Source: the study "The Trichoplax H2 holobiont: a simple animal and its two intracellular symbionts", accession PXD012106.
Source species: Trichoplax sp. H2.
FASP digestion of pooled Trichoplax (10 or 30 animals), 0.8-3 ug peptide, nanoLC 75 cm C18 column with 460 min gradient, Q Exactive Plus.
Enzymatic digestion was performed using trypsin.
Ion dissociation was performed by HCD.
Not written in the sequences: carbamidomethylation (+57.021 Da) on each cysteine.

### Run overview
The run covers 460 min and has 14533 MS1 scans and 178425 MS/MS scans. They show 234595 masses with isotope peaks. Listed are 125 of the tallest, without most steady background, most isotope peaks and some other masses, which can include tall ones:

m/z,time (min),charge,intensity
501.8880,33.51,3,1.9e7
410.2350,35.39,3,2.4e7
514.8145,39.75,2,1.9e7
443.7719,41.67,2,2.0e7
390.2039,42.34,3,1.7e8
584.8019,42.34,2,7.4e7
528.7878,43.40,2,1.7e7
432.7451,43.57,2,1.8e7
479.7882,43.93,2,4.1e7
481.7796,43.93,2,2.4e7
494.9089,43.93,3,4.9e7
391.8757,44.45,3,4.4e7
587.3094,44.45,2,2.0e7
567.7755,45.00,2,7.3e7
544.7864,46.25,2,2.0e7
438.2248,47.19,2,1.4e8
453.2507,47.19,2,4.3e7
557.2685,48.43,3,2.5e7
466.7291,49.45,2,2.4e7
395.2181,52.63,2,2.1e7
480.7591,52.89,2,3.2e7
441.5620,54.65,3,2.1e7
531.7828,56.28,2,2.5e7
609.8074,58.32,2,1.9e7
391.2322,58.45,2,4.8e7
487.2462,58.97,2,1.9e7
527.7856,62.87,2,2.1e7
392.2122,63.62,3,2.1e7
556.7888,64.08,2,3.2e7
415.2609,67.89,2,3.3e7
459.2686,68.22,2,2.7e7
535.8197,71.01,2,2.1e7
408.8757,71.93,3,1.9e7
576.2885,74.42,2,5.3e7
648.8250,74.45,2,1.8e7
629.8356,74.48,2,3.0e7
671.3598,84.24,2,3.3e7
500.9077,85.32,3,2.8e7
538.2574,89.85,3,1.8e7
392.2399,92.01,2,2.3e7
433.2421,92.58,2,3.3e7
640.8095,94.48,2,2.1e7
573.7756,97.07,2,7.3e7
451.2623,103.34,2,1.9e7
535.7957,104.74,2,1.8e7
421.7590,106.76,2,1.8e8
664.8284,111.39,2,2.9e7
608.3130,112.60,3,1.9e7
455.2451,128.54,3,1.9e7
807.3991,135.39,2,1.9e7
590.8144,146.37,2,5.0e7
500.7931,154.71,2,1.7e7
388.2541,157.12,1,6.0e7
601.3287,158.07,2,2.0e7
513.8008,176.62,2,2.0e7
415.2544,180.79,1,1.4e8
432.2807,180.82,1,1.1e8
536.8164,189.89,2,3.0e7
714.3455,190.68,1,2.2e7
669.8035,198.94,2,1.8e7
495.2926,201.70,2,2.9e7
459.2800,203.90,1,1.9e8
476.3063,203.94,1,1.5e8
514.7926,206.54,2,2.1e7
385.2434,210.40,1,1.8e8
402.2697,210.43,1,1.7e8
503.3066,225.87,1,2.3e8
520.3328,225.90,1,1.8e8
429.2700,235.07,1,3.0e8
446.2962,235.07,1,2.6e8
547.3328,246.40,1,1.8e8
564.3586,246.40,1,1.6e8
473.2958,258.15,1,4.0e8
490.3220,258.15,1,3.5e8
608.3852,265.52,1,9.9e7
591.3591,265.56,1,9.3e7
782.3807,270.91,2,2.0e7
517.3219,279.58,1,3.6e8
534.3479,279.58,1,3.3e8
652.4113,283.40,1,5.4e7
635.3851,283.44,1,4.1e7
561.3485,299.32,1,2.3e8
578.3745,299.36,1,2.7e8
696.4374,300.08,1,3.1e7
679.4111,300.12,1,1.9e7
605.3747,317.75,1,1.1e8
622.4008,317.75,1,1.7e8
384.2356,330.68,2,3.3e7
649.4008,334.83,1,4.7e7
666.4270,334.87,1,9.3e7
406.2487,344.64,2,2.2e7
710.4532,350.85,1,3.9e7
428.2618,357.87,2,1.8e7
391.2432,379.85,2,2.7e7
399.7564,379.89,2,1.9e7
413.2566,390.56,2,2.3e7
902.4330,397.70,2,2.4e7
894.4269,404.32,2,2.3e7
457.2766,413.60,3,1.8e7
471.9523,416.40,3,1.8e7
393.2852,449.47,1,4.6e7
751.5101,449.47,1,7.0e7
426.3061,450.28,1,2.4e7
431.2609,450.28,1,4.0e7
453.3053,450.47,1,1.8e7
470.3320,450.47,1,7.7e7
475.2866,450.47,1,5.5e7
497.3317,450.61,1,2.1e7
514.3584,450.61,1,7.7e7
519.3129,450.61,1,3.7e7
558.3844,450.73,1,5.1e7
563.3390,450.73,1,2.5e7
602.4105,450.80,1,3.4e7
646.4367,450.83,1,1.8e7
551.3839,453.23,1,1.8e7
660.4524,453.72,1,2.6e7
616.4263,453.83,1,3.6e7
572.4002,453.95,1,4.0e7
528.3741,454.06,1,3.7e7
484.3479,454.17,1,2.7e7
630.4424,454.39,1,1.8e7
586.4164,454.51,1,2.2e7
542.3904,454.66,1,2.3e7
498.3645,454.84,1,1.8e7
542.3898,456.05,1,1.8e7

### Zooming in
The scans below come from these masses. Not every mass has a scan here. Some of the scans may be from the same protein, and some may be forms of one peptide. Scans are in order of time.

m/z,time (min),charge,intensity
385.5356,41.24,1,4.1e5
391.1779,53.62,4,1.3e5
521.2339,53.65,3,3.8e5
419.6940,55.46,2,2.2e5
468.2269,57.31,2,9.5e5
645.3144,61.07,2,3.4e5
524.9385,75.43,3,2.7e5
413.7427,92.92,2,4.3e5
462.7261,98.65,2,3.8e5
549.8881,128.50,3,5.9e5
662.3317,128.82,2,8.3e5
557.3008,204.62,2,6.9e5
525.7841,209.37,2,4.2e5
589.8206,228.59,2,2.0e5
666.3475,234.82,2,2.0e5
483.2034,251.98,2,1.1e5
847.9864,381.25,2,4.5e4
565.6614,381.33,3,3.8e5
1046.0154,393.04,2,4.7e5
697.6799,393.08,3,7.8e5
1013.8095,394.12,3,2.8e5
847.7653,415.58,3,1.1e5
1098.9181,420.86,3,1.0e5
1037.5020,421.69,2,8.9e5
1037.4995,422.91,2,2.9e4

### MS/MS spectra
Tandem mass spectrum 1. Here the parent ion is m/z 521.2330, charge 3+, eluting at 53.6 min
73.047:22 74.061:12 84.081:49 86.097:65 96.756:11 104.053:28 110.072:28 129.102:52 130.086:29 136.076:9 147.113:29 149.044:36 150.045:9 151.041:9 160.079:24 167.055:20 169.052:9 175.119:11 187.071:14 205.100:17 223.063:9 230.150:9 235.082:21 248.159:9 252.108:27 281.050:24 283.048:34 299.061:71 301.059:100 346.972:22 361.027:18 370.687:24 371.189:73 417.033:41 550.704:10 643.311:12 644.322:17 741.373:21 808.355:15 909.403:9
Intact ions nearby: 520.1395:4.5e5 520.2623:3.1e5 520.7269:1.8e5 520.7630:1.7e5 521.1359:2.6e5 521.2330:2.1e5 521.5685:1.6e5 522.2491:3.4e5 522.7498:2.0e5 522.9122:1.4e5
Peptide: NHYCCLHDTITK
Estimated confidence: strong
Peak assignments:
147.113 → y1
74.061 → y1++
248.159 → y2
252.108 → b2
550.704 → b8++
129.102 → y1-H2O
130.086 → y1-NH3
230.150 → y2-H2O
235.082 → b2-NH3
84.081 → Imm-K-NH3
86.097 → Imm-L/I
110.072 → Imm-H
136.076 → Imm-Y

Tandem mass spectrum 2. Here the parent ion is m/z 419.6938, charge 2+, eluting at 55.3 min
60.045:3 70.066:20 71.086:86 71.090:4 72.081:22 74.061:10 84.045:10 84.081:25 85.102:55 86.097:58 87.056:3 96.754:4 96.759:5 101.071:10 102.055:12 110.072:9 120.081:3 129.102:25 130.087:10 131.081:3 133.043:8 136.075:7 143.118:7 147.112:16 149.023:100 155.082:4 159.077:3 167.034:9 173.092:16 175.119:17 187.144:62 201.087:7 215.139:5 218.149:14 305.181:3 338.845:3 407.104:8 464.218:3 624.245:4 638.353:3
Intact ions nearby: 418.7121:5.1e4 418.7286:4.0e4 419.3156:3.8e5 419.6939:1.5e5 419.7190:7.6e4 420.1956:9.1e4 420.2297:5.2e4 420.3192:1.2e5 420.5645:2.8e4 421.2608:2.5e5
Peptide: TLCMDAK
Estimated confidence: strong
Peak assignments:
147.112 → y1
218.149 → y2
464.218 → y4
624.245 → y5
215.139 → b2
129.102 → y1-H2O
130.087 → y1-NH3
74.061 → a1
187.144 → a2
407.104 → internal-CMD
84.081 → Imm-K-NH3
86.097 → Imm-L/I
133.043 → Imm-C(cam)

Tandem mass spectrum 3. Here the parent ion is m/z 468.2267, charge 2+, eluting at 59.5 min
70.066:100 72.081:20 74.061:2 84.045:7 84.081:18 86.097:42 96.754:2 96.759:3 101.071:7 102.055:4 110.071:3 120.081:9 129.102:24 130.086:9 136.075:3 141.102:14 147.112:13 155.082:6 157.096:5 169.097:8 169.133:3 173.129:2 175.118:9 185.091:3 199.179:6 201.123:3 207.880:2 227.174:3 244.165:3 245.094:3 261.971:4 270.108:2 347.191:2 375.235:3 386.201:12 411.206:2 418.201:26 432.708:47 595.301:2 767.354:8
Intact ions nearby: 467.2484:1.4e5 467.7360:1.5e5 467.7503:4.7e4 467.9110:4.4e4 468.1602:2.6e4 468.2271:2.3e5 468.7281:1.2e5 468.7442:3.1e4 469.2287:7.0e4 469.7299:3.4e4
Peptide: APGDTFAEK
Estimated confidence: very strong
Peak assignments:
147.112 → y1
347.191 → y3
595.301 → y5
767.354 → y7
432.708 → y8++
169.097 → b2
129.102 → y1-H2O
130.086 → y1-NH3
141.102 → a2
155.082 → internal-PG
270.108 → internal-PGD
70.066 → Imm-P
74.061 → Imm-T
84.045 → Imm-E-H2O
84.081 → Imm-K-NH3
102.055 → Imm-E
120.081 → Imm-F

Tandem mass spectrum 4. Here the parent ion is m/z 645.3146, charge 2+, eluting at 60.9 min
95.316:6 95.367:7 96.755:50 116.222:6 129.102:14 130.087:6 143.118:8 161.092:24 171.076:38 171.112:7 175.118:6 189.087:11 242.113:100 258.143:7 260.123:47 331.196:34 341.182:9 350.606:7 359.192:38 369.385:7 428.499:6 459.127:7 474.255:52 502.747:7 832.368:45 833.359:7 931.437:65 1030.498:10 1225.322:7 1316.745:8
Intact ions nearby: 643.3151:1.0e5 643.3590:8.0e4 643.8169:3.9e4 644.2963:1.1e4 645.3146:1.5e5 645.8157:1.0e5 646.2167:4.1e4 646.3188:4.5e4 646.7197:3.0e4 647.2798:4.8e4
Peptide: TSAVVNEDPTEK
Estimated confidence: strong
Peak assignments:
474.255 → y4
832.368 → y7
931.437 → y8
1030.498 → y9
189.087 → b2
260.123 → b3
359.192 → b4
129.102 → y1-H2O
130.087 → y1-NH3
258.143 → y2-H2O
171.076 → b2-H2O
242.113 → b3-H2O
341.182 → b4-H2O
161.092 → a2
331.196 → a4
143.118 → internal-AV-CO
171.112 → internal-AV

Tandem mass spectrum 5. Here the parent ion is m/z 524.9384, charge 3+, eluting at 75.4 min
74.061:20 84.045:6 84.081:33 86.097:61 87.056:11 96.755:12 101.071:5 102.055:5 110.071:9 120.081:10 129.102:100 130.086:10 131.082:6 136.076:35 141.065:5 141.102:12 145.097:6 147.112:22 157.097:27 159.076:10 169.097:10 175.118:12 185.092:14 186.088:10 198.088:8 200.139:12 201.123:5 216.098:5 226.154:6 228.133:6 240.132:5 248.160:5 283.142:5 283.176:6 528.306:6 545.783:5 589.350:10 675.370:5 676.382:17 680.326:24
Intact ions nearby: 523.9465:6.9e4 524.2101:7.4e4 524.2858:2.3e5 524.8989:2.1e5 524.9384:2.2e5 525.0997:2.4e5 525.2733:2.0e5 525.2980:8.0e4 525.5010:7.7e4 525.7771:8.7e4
Peptide: SPANINPAKPDGYTK
Estimated confidence: strong
Peak assignments:
147.112 → y1
74.061 → y1++
248.160 → y2
680.326 → y6
545.783 → y10++
185.092 → b2
129.102 → y1-H2O
130.086 → y1-NH3
157.097 → a2
228.133 → a3
283.142 → internal-PAN
84.081 → Imm-K-NH3
86.097 → Imm-L/I
87.056 → Imm-N
136.076 → Imm-Y

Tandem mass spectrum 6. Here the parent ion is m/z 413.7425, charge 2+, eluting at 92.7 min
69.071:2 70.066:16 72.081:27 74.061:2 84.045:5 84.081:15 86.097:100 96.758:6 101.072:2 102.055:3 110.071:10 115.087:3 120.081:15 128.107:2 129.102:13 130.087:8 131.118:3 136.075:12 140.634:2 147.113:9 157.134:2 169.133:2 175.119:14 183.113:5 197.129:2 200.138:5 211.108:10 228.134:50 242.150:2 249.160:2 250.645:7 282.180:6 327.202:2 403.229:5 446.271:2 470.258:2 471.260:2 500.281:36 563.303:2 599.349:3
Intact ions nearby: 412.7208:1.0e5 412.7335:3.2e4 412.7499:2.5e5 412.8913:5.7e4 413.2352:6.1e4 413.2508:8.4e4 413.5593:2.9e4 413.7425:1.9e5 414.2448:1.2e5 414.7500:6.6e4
Peptide: LNVPVER
Estimated confidence: strong
Peak assignments:
175.119 → y1
403.229 → y3
500.281 → y4
250.645 → y4++
599.349 → y5
228.134 → b2
327.202 → b3
211.108 → b2-NH3
200.138 → a2
169.133 → internal-VP-CO
197.129 → internal-VP
70.066 → Imm-P
72.081 → Imm-V
84.045 → Imm-E-H2O
86.097 → Imm-L/I
102.055 → Imm-E

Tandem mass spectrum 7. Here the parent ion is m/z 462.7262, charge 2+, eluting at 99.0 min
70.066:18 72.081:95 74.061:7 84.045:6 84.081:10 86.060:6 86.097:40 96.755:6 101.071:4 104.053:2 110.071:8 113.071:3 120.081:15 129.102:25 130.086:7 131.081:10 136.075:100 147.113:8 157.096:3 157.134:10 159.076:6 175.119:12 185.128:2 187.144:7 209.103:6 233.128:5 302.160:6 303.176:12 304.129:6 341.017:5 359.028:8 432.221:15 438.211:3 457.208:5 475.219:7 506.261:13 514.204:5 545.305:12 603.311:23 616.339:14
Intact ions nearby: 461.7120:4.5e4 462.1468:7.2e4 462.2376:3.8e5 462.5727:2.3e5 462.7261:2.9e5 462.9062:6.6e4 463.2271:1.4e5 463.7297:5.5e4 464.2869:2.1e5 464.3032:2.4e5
Peptide: GTYPPFDK
Estimated confidence: moderate
Peak assignments:
147.113 → y1
506.261 → y4
603.311 → y5
302.160 → y5++
159.076 → b2
129.102 → y1-H2O
130.086 → y1-NH3
304.129 → b3-H2O
131.081 → a2
457.208 → internal-PPFD
70.066 → Imm-P
74.061 → Imm-T
84.081 → Imm-K-NH3
120.081 → Imm-F
136.075 → Imm-Y
Another precursor seems to contribute: AHSSMVGVALEQR [z=3] - y1 175.119, b2 209.103, y2 303.176, y3 432.221, b5 514.204, y4 545.305, y5 616.339

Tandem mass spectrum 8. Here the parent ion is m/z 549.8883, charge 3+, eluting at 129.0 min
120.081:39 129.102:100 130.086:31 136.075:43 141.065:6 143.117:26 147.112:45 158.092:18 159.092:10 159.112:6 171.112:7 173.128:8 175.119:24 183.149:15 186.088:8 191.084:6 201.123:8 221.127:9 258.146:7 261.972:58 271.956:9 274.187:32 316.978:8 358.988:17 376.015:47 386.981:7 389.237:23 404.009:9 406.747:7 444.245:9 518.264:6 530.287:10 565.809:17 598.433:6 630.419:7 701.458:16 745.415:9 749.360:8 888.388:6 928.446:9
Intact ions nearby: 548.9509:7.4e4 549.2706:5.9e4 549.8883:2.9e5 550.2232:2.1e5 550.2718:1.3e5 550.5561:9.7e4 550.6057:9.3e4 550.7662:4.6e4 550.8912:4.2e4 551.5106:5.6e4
Peptide: none found

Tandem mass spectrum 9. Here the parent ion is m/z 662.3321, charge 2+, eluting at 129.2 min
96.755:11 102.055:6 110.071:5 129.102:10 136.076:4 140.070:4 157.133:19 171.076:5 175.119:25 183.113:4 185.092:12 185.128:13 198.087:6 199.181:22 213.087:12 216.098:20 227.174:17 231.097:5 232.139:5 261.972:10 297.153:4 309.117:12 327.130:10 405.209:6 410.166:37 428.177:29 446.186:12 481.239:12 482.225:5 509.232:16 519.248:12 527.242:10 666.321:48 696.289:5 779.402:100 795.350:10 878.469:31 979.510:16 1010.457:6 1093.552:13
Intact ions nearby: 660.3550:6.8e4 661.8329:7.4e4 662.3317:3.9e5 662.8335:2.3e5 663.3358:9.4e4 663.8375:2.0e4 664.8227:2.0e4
Peptide: ETNTVIFNTER
Estimated confidence: very strong
Peak assignments:
175.119 → y1
405.209 → y3
519.248 → y4
666.321 → y5
779.402 → y6
878.469 → y7
979.510 → y8
1093.552 → y9
231.097 → b2
446.186 → b4
213.087 → b2-H2O
327.130 → b3-H2O
428.177 → b4-H2O
527.242 → b5-H2O
102.055 → a1
198.087 → internal-TN-H2O
216.098 → internal-TN

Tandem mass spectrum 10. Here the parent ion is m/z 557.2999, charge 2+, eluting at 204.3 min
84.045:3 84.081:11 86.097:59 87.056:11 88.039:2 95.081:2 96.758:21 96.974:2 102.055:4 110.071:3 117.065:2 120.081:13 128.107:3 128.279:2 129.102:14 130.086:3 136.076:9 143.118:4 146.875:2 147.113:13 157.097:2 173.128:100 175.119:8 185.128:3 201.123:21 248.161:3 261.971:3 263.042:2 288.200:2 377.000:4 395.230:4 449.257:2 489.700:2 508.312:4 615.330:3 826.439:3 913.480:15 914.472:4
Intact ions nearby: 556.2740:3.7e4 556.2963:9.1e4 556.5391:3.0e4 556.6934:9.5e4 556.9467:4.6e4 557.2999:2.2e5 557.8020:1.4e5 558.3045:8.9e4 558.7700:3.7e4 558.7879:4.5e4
Peptide: SLSGNFLFTK
Estimated confidence: very strong
Peak assignments:
147.113 → y1
248.161 → y2
395.230 → y3
508.312 → y4
826.439 → y7
913.480 → y8
201.123 → b2
129.102 → y1-H2O
130.086 → y1-NH3
173.128 → a2
84.081 → Imm-K-NH3
86.097 → Imm-L/I
87.056 → Imm-N
120.081 → Imm-F

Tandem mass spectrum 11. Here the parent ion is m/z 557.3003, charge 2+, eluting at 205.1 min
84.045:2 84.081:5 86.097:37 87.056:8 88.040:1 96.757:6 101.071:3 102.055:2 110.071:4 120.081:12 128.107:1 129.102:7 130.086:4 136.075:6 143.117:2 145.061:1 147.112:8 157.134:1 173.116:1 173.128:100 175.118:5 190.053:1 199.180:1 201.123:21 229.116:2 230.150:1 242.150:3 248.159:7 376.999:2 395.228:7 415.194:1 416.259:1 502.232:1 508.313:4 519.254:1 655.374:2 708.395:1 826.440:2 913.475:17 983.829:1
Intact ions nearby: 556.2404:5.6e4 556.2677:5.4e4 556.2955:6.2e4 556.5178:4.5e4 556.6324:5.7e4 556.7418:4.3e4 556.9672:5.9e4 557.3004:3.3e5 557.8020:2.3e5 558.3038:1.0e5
Same precursor as scan 10. Shared peaks include scan 10's b2, y1, y2, y3, y4, y7 and y8.
Peptide: SLSGNFLFTK
Estimated confidence: very strong
Peak assignments:
147.112 → y1
248.159 → y2
395.228 → y3
508.313 → y4
655.374 → y5
826.440 → y7
913.475 → y8
201.123 → b2
129.102 → y1-H2O
130.086 → y1-NH3
230.150 → y2-H2O
173.128 → a2
145.061 → internal-SG
84.081 → Imm-K-NH3
86.097 → Imm-L/I
87.056 → Imm-N
120.081 → Imm-F

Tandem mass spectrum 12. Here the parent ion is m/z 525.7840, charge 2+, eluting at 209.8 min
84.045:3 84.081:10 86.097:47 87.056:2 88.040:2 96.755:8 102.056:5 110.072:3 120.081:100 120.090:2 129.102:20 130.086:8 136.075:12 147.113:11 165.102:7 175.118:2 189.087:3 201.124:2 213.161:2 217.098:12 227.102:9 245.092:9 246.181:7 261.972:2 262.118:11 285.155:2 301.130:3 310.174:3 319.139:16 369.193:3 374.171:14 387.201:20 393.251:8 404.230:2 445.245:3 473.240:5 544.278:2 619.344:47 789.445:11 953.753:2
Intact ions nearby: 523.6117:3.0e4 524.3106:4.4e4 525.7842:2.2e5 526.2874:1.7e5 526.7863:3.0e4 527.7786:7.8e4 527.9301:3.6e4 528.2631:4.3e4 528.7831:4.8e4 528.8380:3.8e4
Peptide: FNGLPEFVK
Estimated confidence: very strong
Peak assignments:
147.113 → y1
246.181 → y2
393.251 → y3
619.344 → y5
310.174 → y5++
789.445 → y7
262.118 → b2
319.139 → b3
129.102 → y1-H2O
130.086 → y1-NH3
245.092 → b2-NH3
301.130 → b3-H2O
227.102 → internal-PE
285.155 → internal-NGL
374.171 → internal-PEF
473.240 → internal-PEFV
84.045 → Imm-E-H2O
84.081 → Imm-K-NH3
86.097 → Imm-L/I
87.056 → Imm-N
102.056 → Imm-E
120.081 → Imm-F

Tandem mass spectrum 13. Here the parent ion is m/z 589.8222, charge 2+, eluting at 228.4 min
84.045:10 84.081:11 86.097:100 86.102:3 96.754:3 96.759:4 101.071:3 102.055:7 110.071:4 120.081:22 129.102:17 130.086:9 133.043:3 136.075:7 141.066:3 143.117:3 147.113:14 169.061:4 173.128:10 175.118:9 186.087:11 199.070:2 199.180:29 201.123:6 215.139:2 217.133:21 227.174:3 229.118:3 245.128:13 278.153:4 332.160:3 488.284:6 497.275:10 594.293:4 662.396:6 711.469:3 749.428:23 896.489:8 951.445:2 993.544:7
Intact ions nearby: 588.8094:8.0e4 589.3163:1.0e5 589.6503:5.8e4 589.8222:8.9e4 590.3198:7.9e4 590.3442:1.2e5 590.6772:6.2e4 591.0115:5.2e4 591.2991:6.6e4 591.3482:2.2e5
Peptide: ANPFSFQVIR
Estimated confidence: very strong
Peak assignments:
175.118 → y1
662.396 → y5
749.428 → y6
896.489 → y7
993.544 → y8
497.275 → y8++
186.087 → b2
169.061 → b2-NH3
217.133 → internal-PF-CO
245.128 → internal-PF
332.160 → internal-PFS
488.284 → internal-FQVI
84.045 → Imm-Q-NH3
86.097 → Imm-L/I
101.071 → Imm-Q
120.081 → Imm-F

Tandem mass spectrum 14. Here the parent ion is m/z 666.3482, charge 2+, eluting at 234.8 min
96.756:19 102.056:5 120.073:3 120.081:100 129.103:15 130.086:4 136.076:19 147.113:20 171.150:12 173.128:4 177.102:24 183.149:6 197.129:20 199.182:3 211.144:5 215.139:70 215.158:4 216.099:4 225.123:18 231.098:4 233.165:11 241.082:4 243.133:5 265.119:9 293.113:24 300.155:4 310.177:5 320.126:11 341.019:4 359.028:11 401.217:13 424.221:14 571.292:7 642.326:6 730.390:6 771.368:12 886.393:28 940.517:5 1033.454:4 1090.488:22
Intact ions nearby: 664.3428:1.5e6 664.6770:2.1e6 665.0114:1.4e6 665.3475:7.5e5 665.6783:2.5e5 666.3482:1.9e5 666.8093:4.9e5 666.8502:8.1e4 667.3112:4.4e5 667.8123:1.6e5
Peptide: YEVPIPLPEM(ox)K
Estimated confidence: strong
Peak assignments:
147.113 → y1
730.390 → y6
940.517 → y8
293.113 → b2
129.103 → y1-H2O
130.086 → y1-NH3
265.119 → a2
102.056 → Imm-E
136.076 → Imm-Y
Another precursor seems to contribute: ELGFDEAFNYK [z=2] - b2 243.133, b3 300.155, y2 310.177, y3 424.221, y4 571.292, y5 642.326, y6 771.368, y7 886.393, y9 1090.488

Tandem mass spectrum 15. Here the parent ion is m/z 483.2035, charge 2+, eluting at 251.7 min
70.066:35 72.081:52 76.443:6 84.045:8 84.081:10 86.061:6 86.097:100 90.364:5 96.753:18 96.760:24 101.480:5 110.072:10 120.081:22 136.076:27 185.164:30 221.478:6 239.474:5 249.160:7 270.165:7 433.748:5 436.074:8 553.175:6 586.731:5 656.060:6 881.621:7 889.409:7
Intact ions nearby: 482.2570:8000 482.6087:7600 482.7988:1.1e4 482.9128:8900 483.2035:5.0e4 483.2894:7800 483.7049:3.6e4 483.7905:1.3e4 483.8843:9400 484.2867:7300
Peptide: unassigned

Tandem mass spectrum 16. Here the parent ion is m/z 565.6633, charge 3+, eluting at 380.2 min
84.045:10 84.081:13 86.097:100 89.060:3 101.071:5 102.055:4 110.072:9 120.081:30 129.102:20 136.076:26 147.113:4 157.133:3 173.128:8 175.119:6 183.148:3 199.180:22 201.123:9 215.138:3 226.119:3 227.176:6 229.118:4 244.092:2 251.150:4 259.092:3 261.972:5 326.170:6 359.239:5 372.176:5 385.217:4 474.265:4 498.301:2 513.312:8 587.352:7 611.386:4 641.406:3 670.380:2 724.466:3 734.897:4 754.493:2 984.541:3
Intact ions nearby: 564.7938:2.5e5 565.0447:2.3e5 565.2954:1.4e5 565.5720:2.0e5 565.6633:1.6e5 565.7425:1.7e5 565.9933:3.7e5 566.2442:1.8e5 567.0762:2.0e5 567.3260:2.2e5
Peptide: LLEELIDDIKPQIR
Estimated confidence: very strong
Peak assignments:
175.119 → y1
513.312 → y4
641.406 → y5
754.493 → y6
984.541 → y8
670.380 → y11++
734.897 → y12++
227.176 → b2
199.180 → a2
201.123 → internal-ID-CO
226.119 → internal-PQ
229.118 → internal-ID
259.092 → internal-EE
372.176 → internal-LEE
84.045 → Imm-E-H2O
84.081 → Imm-K-NH3
86.097 → Imm-L/I
101.071 → Imm-Q
102.055 → Imm-E

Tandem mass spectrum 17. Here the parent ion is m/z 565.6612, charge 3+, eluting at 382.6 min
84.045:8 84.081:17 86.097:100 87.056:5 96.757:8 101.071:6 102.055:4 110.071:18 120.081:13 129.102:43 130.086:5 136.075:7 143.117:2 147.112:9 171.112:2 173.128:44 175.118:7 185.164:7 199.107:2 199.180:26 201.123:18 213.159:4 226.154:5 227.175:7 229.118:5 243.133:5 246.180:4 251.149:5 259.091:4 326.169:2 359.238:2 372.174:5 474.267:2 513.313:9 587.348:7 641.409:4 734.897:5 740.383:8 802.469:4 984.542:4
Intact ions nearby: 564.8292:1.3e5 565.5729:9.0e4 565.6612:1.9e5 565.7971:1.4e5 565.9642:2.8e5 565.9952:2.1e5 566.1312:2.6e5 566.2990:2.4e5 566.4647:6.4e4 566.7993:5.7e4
Same precursor as scan 16, but 2 min later. The peaks in common include that scan's b2, y1, y4, y5, y8 and y12++.
Peptide: LLEELIDDIKPQIR
Estimated confidence: strong
Peak assignments:
175.118 → y1
513.313 → y4
641.409 → y5
984.542 → y8
734.897 → y12++
227.175 → b2
199.180 → a2
372.174 → internal-LEE
84.045 → Imm-E-H2O
84.081 → Imm-K-NH3
86.097 → Imm-L/I
101.071 → Imm-Q
102.055 → Imm-E

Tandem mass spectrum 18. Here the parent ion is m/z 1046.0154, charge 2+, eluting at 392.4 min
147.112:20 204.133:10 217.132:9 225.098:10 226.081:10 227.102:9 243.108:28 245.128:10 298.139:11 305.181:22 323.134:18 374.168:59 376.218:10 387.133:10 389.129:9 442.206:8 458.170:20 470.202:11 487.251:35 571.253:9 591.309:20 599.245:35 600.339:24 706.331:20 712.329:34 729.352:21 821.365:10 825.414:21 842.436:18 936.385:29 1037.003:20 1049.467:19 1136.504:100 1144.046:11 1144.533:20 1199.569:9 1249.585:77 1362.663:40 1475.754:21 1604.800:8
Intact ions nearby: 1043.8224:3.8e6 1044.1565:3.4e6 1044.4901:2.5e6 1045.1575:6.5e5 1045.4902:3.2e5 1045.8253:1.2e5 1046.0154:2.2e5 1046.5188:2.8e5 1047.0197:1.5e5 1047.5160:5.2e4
Peptide: QNPFELLISLDDDNTATGK
Estimated confidence: very strong
Peak assignments:
147.112 → y1
204.133 → y2
305.181 → y3
376.218 → y4
591.309 → y6
706.331 → y7
821.365 → y8
936.385 → y9
1049.467 → y10
1136.504 → y11
1249.585 → y12
1362.663 → y13
1475.754 → y14
1604.800 → y15
243.108 → b2
729.352 → b6
842.436 → b7
225.098 → b2-H2O
226.081 → b2-NH3
323.134 → b3-NH3
470.202 → b4-NH3
599.245 → b5-NH3
712.329 → b6-NH3
825.414 → b7-NH3
1037.003 → parent-H2O++
217.132 → internal-PF-CO
245.128 → internal-PF
374.168 → internal-PFE
487.251 → internal-PFEL
600.339 → internal-PFELL

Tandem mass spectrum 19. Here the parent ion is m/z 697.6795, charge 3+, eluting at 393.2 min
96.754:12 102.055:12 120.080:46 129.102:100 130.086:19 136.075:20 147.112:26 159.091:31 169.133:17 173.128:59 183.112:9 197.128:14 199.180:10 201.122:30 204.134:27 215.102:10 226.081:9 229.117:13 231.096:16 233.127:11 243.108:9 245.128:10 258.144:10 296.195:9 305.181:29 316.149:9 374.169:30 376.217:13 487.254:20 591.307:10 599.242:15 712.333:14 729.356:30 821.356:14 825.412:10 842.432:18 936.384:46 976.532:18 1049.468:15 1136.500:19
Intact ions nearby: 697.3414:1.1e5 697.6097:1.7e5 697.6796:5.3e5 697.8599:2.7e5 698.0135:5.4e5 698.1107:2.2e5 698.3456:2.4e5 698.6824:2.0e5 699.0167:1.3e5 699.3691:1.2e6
The same neutral mass as scan 18, in a different charge state. The peaks in common include that scan's y2, y3, y4, y6, y8, y9, y10 and y11.
Peptide: QNPFELLISLDDDNTATGK
Estimated confidence: very strong
Peak assignments:
147.112 → y1
204.134 → y2
305.181 → y3
376.217 → y4
591.307 → y6
821.356 → y8
936.384 → y9
1049.468 → y10
1136.500 → y11
243.108 → b2
729.356 → b6
842.432 → b7
129.102 → y1-H2O
130.086 → y1-NH3
226.081 → b2-NH3
599.242 → b5-NH3
712.333 → b6-NH3
825.412 → b7-NH3
173.128 → internal-IS-CO
183.112 → internal-IS-H2O
201.122 → internal-IS
229.117 → internal-LD
245.128 → internal-PF
316.149 → internal-SLD
374.169 → internal-PFE
487.254 → internal-PFEL
102.055 → Imm-E
120.080 → Imm-F

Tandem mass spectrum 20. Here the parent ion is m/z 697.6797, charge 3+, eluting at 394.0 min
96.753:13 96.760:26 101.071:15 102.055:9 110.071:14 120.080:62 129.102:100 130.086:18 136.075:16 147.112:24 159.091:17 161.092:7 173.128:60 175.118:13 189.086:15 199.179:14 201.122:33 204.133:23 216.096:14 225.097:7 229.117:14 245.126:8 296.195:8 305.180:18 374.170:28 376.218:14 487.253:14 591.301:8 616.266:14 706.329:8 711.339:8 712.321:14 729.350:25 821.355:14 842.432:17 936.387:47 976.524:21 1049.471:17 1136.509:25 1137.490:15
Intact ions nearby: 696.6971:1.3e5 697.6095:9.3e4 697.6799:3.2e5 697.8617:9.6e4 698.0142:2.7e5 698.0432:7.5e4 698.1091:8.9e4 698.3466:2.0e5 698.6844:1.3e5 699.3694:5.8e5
The same precursor as scan 19. Recurring here: that scan's y2, y3, y4, y6, y8, y9, y10 and y11.
Peptide: QNPFELLISLDDDNTATGK
Estimated confidence: very strong
Peak assignments:
147.112 → y1
204.133 → y2
305.180 → y3
376.218 → y4
591.301 → y6
706.329 → y7
821.355 → y8
936.387 → y9
1049.471 → y10
1136.509 → y11
616.266 → b5
729.350 → b6
842.432 → b7
129.102 → y1-H2O
130.086 → y1-NH3
225.097 → b2-H2O
711.339 → b6-H2O
712.321 → b6-NH3
101.071 → a1
173.128 → internal-IS-CO
201.122 → internal-IS
216.096 → internal-NT
229.117 → internal-LD
245.126 → internal-PF
374.170 → internal-PFE
487.253 → internal-PFEL
102.055 → Imm-E
120.080 → Imm-F

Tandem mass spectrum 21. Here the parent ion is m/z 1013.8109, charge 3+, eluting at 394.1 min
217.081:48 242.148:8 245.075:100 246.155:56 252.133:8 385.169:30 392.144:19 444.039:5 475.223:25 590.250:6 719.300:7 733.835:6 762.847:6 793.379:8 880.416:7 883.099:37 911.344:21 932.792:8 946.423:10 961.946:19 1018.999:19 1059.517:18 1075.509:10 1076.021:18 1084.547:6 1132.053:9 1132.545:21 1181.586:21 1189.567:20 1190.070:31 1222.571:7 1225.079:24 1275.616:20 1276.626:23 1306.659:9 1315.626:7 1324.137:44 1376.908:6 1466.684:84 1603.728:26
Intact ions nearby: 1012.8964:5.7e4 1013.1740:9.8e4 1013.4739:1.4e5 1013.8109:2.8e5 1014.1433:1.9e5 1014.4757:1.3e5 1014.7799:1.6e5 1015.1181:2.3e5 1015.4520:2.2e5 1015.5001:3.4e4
Peptide: DEFPTADLNLYGVHPFYLNIEDNDAR picked at isotope +1
Estimated confidence: very strong
Peak assignments:
246.155 → y2
475.223 → y4
719.300 → y6
946.423 → y8
1059.517 → y9
1222.571 → y10
1466.684 → y12
733.835 → y12++
1603.728 → y13
880.416 → y15++
961.946 → y16++
1075.509 → y18++
1132.053 → y19++
1189.567 → y20++
1275.616 → y22++
1324.137 → y23++
245.075 → b2
392.144 → b3
590.250 → b5
1225.079 → b21++
793.379 → y13-H2O++
1315.626 → y23-NH3++
217.081 → a2
385.169 → internal-PTAD
1132.545 → y19++ M+1
1190.070 → y20++ M+1

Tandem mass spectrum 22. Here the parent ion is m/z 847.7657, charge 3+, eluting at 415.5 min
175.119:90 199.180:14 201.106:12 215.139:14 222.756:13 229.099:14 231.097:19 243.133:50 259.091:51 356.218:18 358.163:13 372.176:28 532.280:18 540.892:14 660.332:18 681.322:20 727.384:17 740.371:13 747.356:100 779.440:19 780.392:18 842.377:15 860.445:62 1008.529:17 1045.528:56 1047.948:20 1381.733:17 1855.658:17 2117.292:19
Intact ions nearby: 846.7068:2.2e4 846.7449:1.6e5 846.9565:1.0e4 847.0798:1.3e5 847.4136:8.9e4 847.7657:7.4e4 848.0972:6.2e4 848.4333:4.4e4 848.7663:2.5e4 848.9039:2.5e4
Peptide: EELIELLPMVEEANAISQELDR
Estimated confidence: strong
Peak assignments:
175.119 → y1
532.280 → y4
660.332 → y5
747.356 → y6
860.445 → y7
1045.528 → y9
259.091 → b2
372.176 → b3
727.384 → b6
231.097 → a2
201.106 → internal-PM-CO
215.139 → internal-EL-CO
229.099 → internal-PM
243.133 → internal-EL
356.218 → internal-ELI
358.163 → internal-VEE

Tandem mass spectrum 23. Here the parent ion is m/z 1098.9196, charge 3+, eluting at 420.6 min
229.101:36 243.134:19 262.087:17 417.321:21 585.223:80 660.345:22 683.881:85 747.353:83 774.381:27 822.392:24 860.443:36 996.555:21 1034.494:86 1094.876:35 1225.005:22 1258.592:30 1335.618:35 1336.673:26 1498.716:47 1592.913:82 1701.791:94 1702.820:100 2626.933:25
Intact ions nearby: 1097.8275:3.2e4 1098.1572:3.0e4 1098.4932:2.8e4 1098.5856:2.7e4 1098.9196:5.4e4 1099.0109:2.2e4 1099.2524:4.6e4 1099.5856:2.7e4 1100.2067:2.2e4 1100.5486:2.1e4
Peptide: EQLLLREELIELLPMVEEANAISQELDR picked at isotope +1
Estimated confidence: weak
Peak assignments:
747.353 → y6
860.443 → y7
1701.791 → y15
683.881 → b11++
1592.913 → b13

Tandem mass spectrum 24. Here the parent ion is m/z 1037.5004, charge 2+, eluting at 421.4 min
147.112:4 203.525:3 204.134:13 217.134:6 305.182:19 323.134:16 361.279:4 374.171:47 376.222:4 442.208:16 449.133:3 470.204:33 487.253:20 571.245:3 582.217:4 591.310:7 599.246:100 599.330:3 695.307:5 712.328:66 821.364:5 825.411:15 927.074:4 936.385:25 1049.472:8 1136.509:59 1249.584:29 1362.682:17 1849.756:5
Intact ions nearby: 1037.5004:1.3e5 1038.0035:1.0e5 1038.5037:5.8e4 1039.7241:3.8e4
Compared with scan 18, the neutral mass is about 17.03 Da lighter. Recurring here: that scan's y4, y6, y8, y9, y10, y11, y12 and y13. Moved by the same mass: that scan's b6 to 712.328, b7 to 825.411.
Peptide: (pyro)-QNPFELLISLDDDNTATGK
Estimated confidence: very strong
Peak assignments:
147.112 → y1
204.134 → y2
305.182 → y3
376.222 → y4
591.310 → y6
821.364 → y8
936.385 → y9
1049.472 → y10
1136.509 → y11
1249.584 → y12
1362.682 → y13
323.134 → b3
470.204 → b4
599.246 → b5
712.328 → b6
825.411 → b7
582.217 → b5-NH3
695.307 → b6-NH3
442.208 → a4
374.171 → internal-PFE
487.253 → internal-PFEL

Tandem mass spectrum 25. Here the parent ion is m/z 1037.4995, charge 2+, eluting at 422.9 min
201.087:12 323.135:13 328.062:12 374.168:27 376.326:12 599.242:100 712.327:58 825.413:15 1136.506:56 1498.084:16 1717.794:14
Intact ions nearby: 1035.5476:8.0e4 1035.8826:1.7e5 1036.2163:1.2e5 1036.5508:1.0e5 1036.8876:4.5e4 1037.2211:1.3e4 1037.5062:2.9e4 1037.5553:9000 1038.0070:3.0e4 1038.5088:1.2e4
The same precursor as scan 24, but 2 min later. Recurring here: scan 24's b3, b5, b6, b7 and y11.
Peptide: (pyro)-QNPFELLISLDDDNTATGK
Estimated confidence: strong
Peak assignments:
1136.506 → y11
323.135 → b3
599.242 → b5
712.327 → b6
825.413 → b7
374.168 → internal-PFE

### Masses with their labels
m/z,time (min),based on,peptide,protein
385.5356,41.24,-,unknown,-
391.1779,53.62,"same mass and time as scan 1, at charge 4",NHYCCLHDTITK,Proteasome activator PA28 C-terminal domain-containing protein (B3RQI2)
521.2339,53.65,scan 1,NHYCCLHDTITK,Proteasome activator PA28 C-terminal domain-containing protein (B3RQI2)
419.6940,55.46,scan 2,TLCMDAK,alpha-glucosidase (B3RWC1)
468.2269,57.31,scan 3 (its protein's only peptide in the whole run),APGDTFAEK,Transporter (B3S9D7) (rests on one peptide)
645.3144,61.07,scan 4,TSAVVNEDPTEK,Kinesin-like protein 6 (B3RQ73)
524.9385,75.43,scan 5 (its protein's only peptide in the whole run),SPANINPAKPDGYTK,Uncharacterized protein (B3RRD6) (rests on one peptide)
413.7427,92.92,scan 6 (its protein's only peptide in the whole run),LNVPVER,Transporter (B3S1L0) (rests on one peptide)
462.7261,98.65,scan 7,GTYPPFDK (uncertain),"alpha-glucosidase (B3RWC1), if the peptide is right"
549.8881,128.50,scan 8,unknown,-
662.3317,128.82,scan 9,ETNTVIFNTER,alpha-glucosidase (B3RWC1)
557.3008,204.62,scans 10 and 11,SLSGNFLFTK,alpha-glucosidase (B3RWC1)
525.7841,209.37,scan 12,FNGLPEFVK,alpha-glucosidase (B3RWC1)
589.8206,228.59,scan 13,ANPFSFQVIR,alpha-glucosidase (B3RWC1)
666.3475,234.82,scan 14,YEVPIPLPEM(ox)K,alpha-glucosidase (B3RWC1)
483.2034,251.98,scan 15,unknown,-
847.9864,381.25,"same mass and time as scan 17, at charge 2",LLEELIDDIKPQIR,Proteasome activator PA28 C-terminal domain-containing protein (B3RQI2)
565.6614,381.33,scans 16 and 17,LLEELIDDIKPQIR,Proteasome activator PA28 C-terminal domain-containing protein (B3RQI2)
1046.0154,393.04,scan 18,QNPFELLISLDDDNTATGK,alpha-glucosidase (B3RWC1)
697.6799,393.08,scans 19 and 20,QNPFELLISLDDDNTATGK,alpha-glucosidase (B3RWC1)
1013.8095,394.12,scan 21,DEFPTADLNLYGVHPFYLNIEDNDAR picked at isotope +1,alpha-glucosidase (B3RWC1)
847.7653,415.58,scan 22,EELIELLPMVEEANAISQELDR,Kinesin-like protein 6 (B3RQ73)
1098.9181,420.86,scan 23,EQLLLREELIELLPMVEEANAISQELDR picked at isotope +1 (uncertain),"Kinesin-like protein 6 (B3RQ73), if the peptide is right"
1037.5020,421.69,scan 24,(pyro)-QNPFELLISLDDDNTATGK,alpha-glucosidase (B3RWC1)
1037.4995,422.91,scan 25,(pyro)-QNPFELLISLDDDNTATGK,alpha-glucosidase (B3RWC1)

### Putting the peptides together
- Scans 1, 16 and 17: 2 peptides of Proteasome activator PA28 C-terminal domain-containing protein (TRIADDRAFT_22387, B3RQI2, Trichoplax adhaerens). These scans cover residues 6-19 and 118-129 of its 146 residues.
- Scans 2, 9, 10, 11, 12, 13, 14, 18, 19, 20, 21, 24 and 25: 8 peptides of alpha-glucosidase (TRIADDRAFT_10696, B3RWC1, Trichoplax adhaerens). These scans cover residues 59-69, 86-95, 97-107, 155-180, 295-303, 422-438 and 698-716 of its 725 residues. Scan 7 may belong here too.
- Scans 4 and 22: 2 peptides of Kinesin-like protein 6 (TRIADDRAFT_53800, B3RQ73, Trichoplax adhaerens). These scans cover residues 324-335 and 581-602 of its 1108 residues. Scan 23 may belong here too.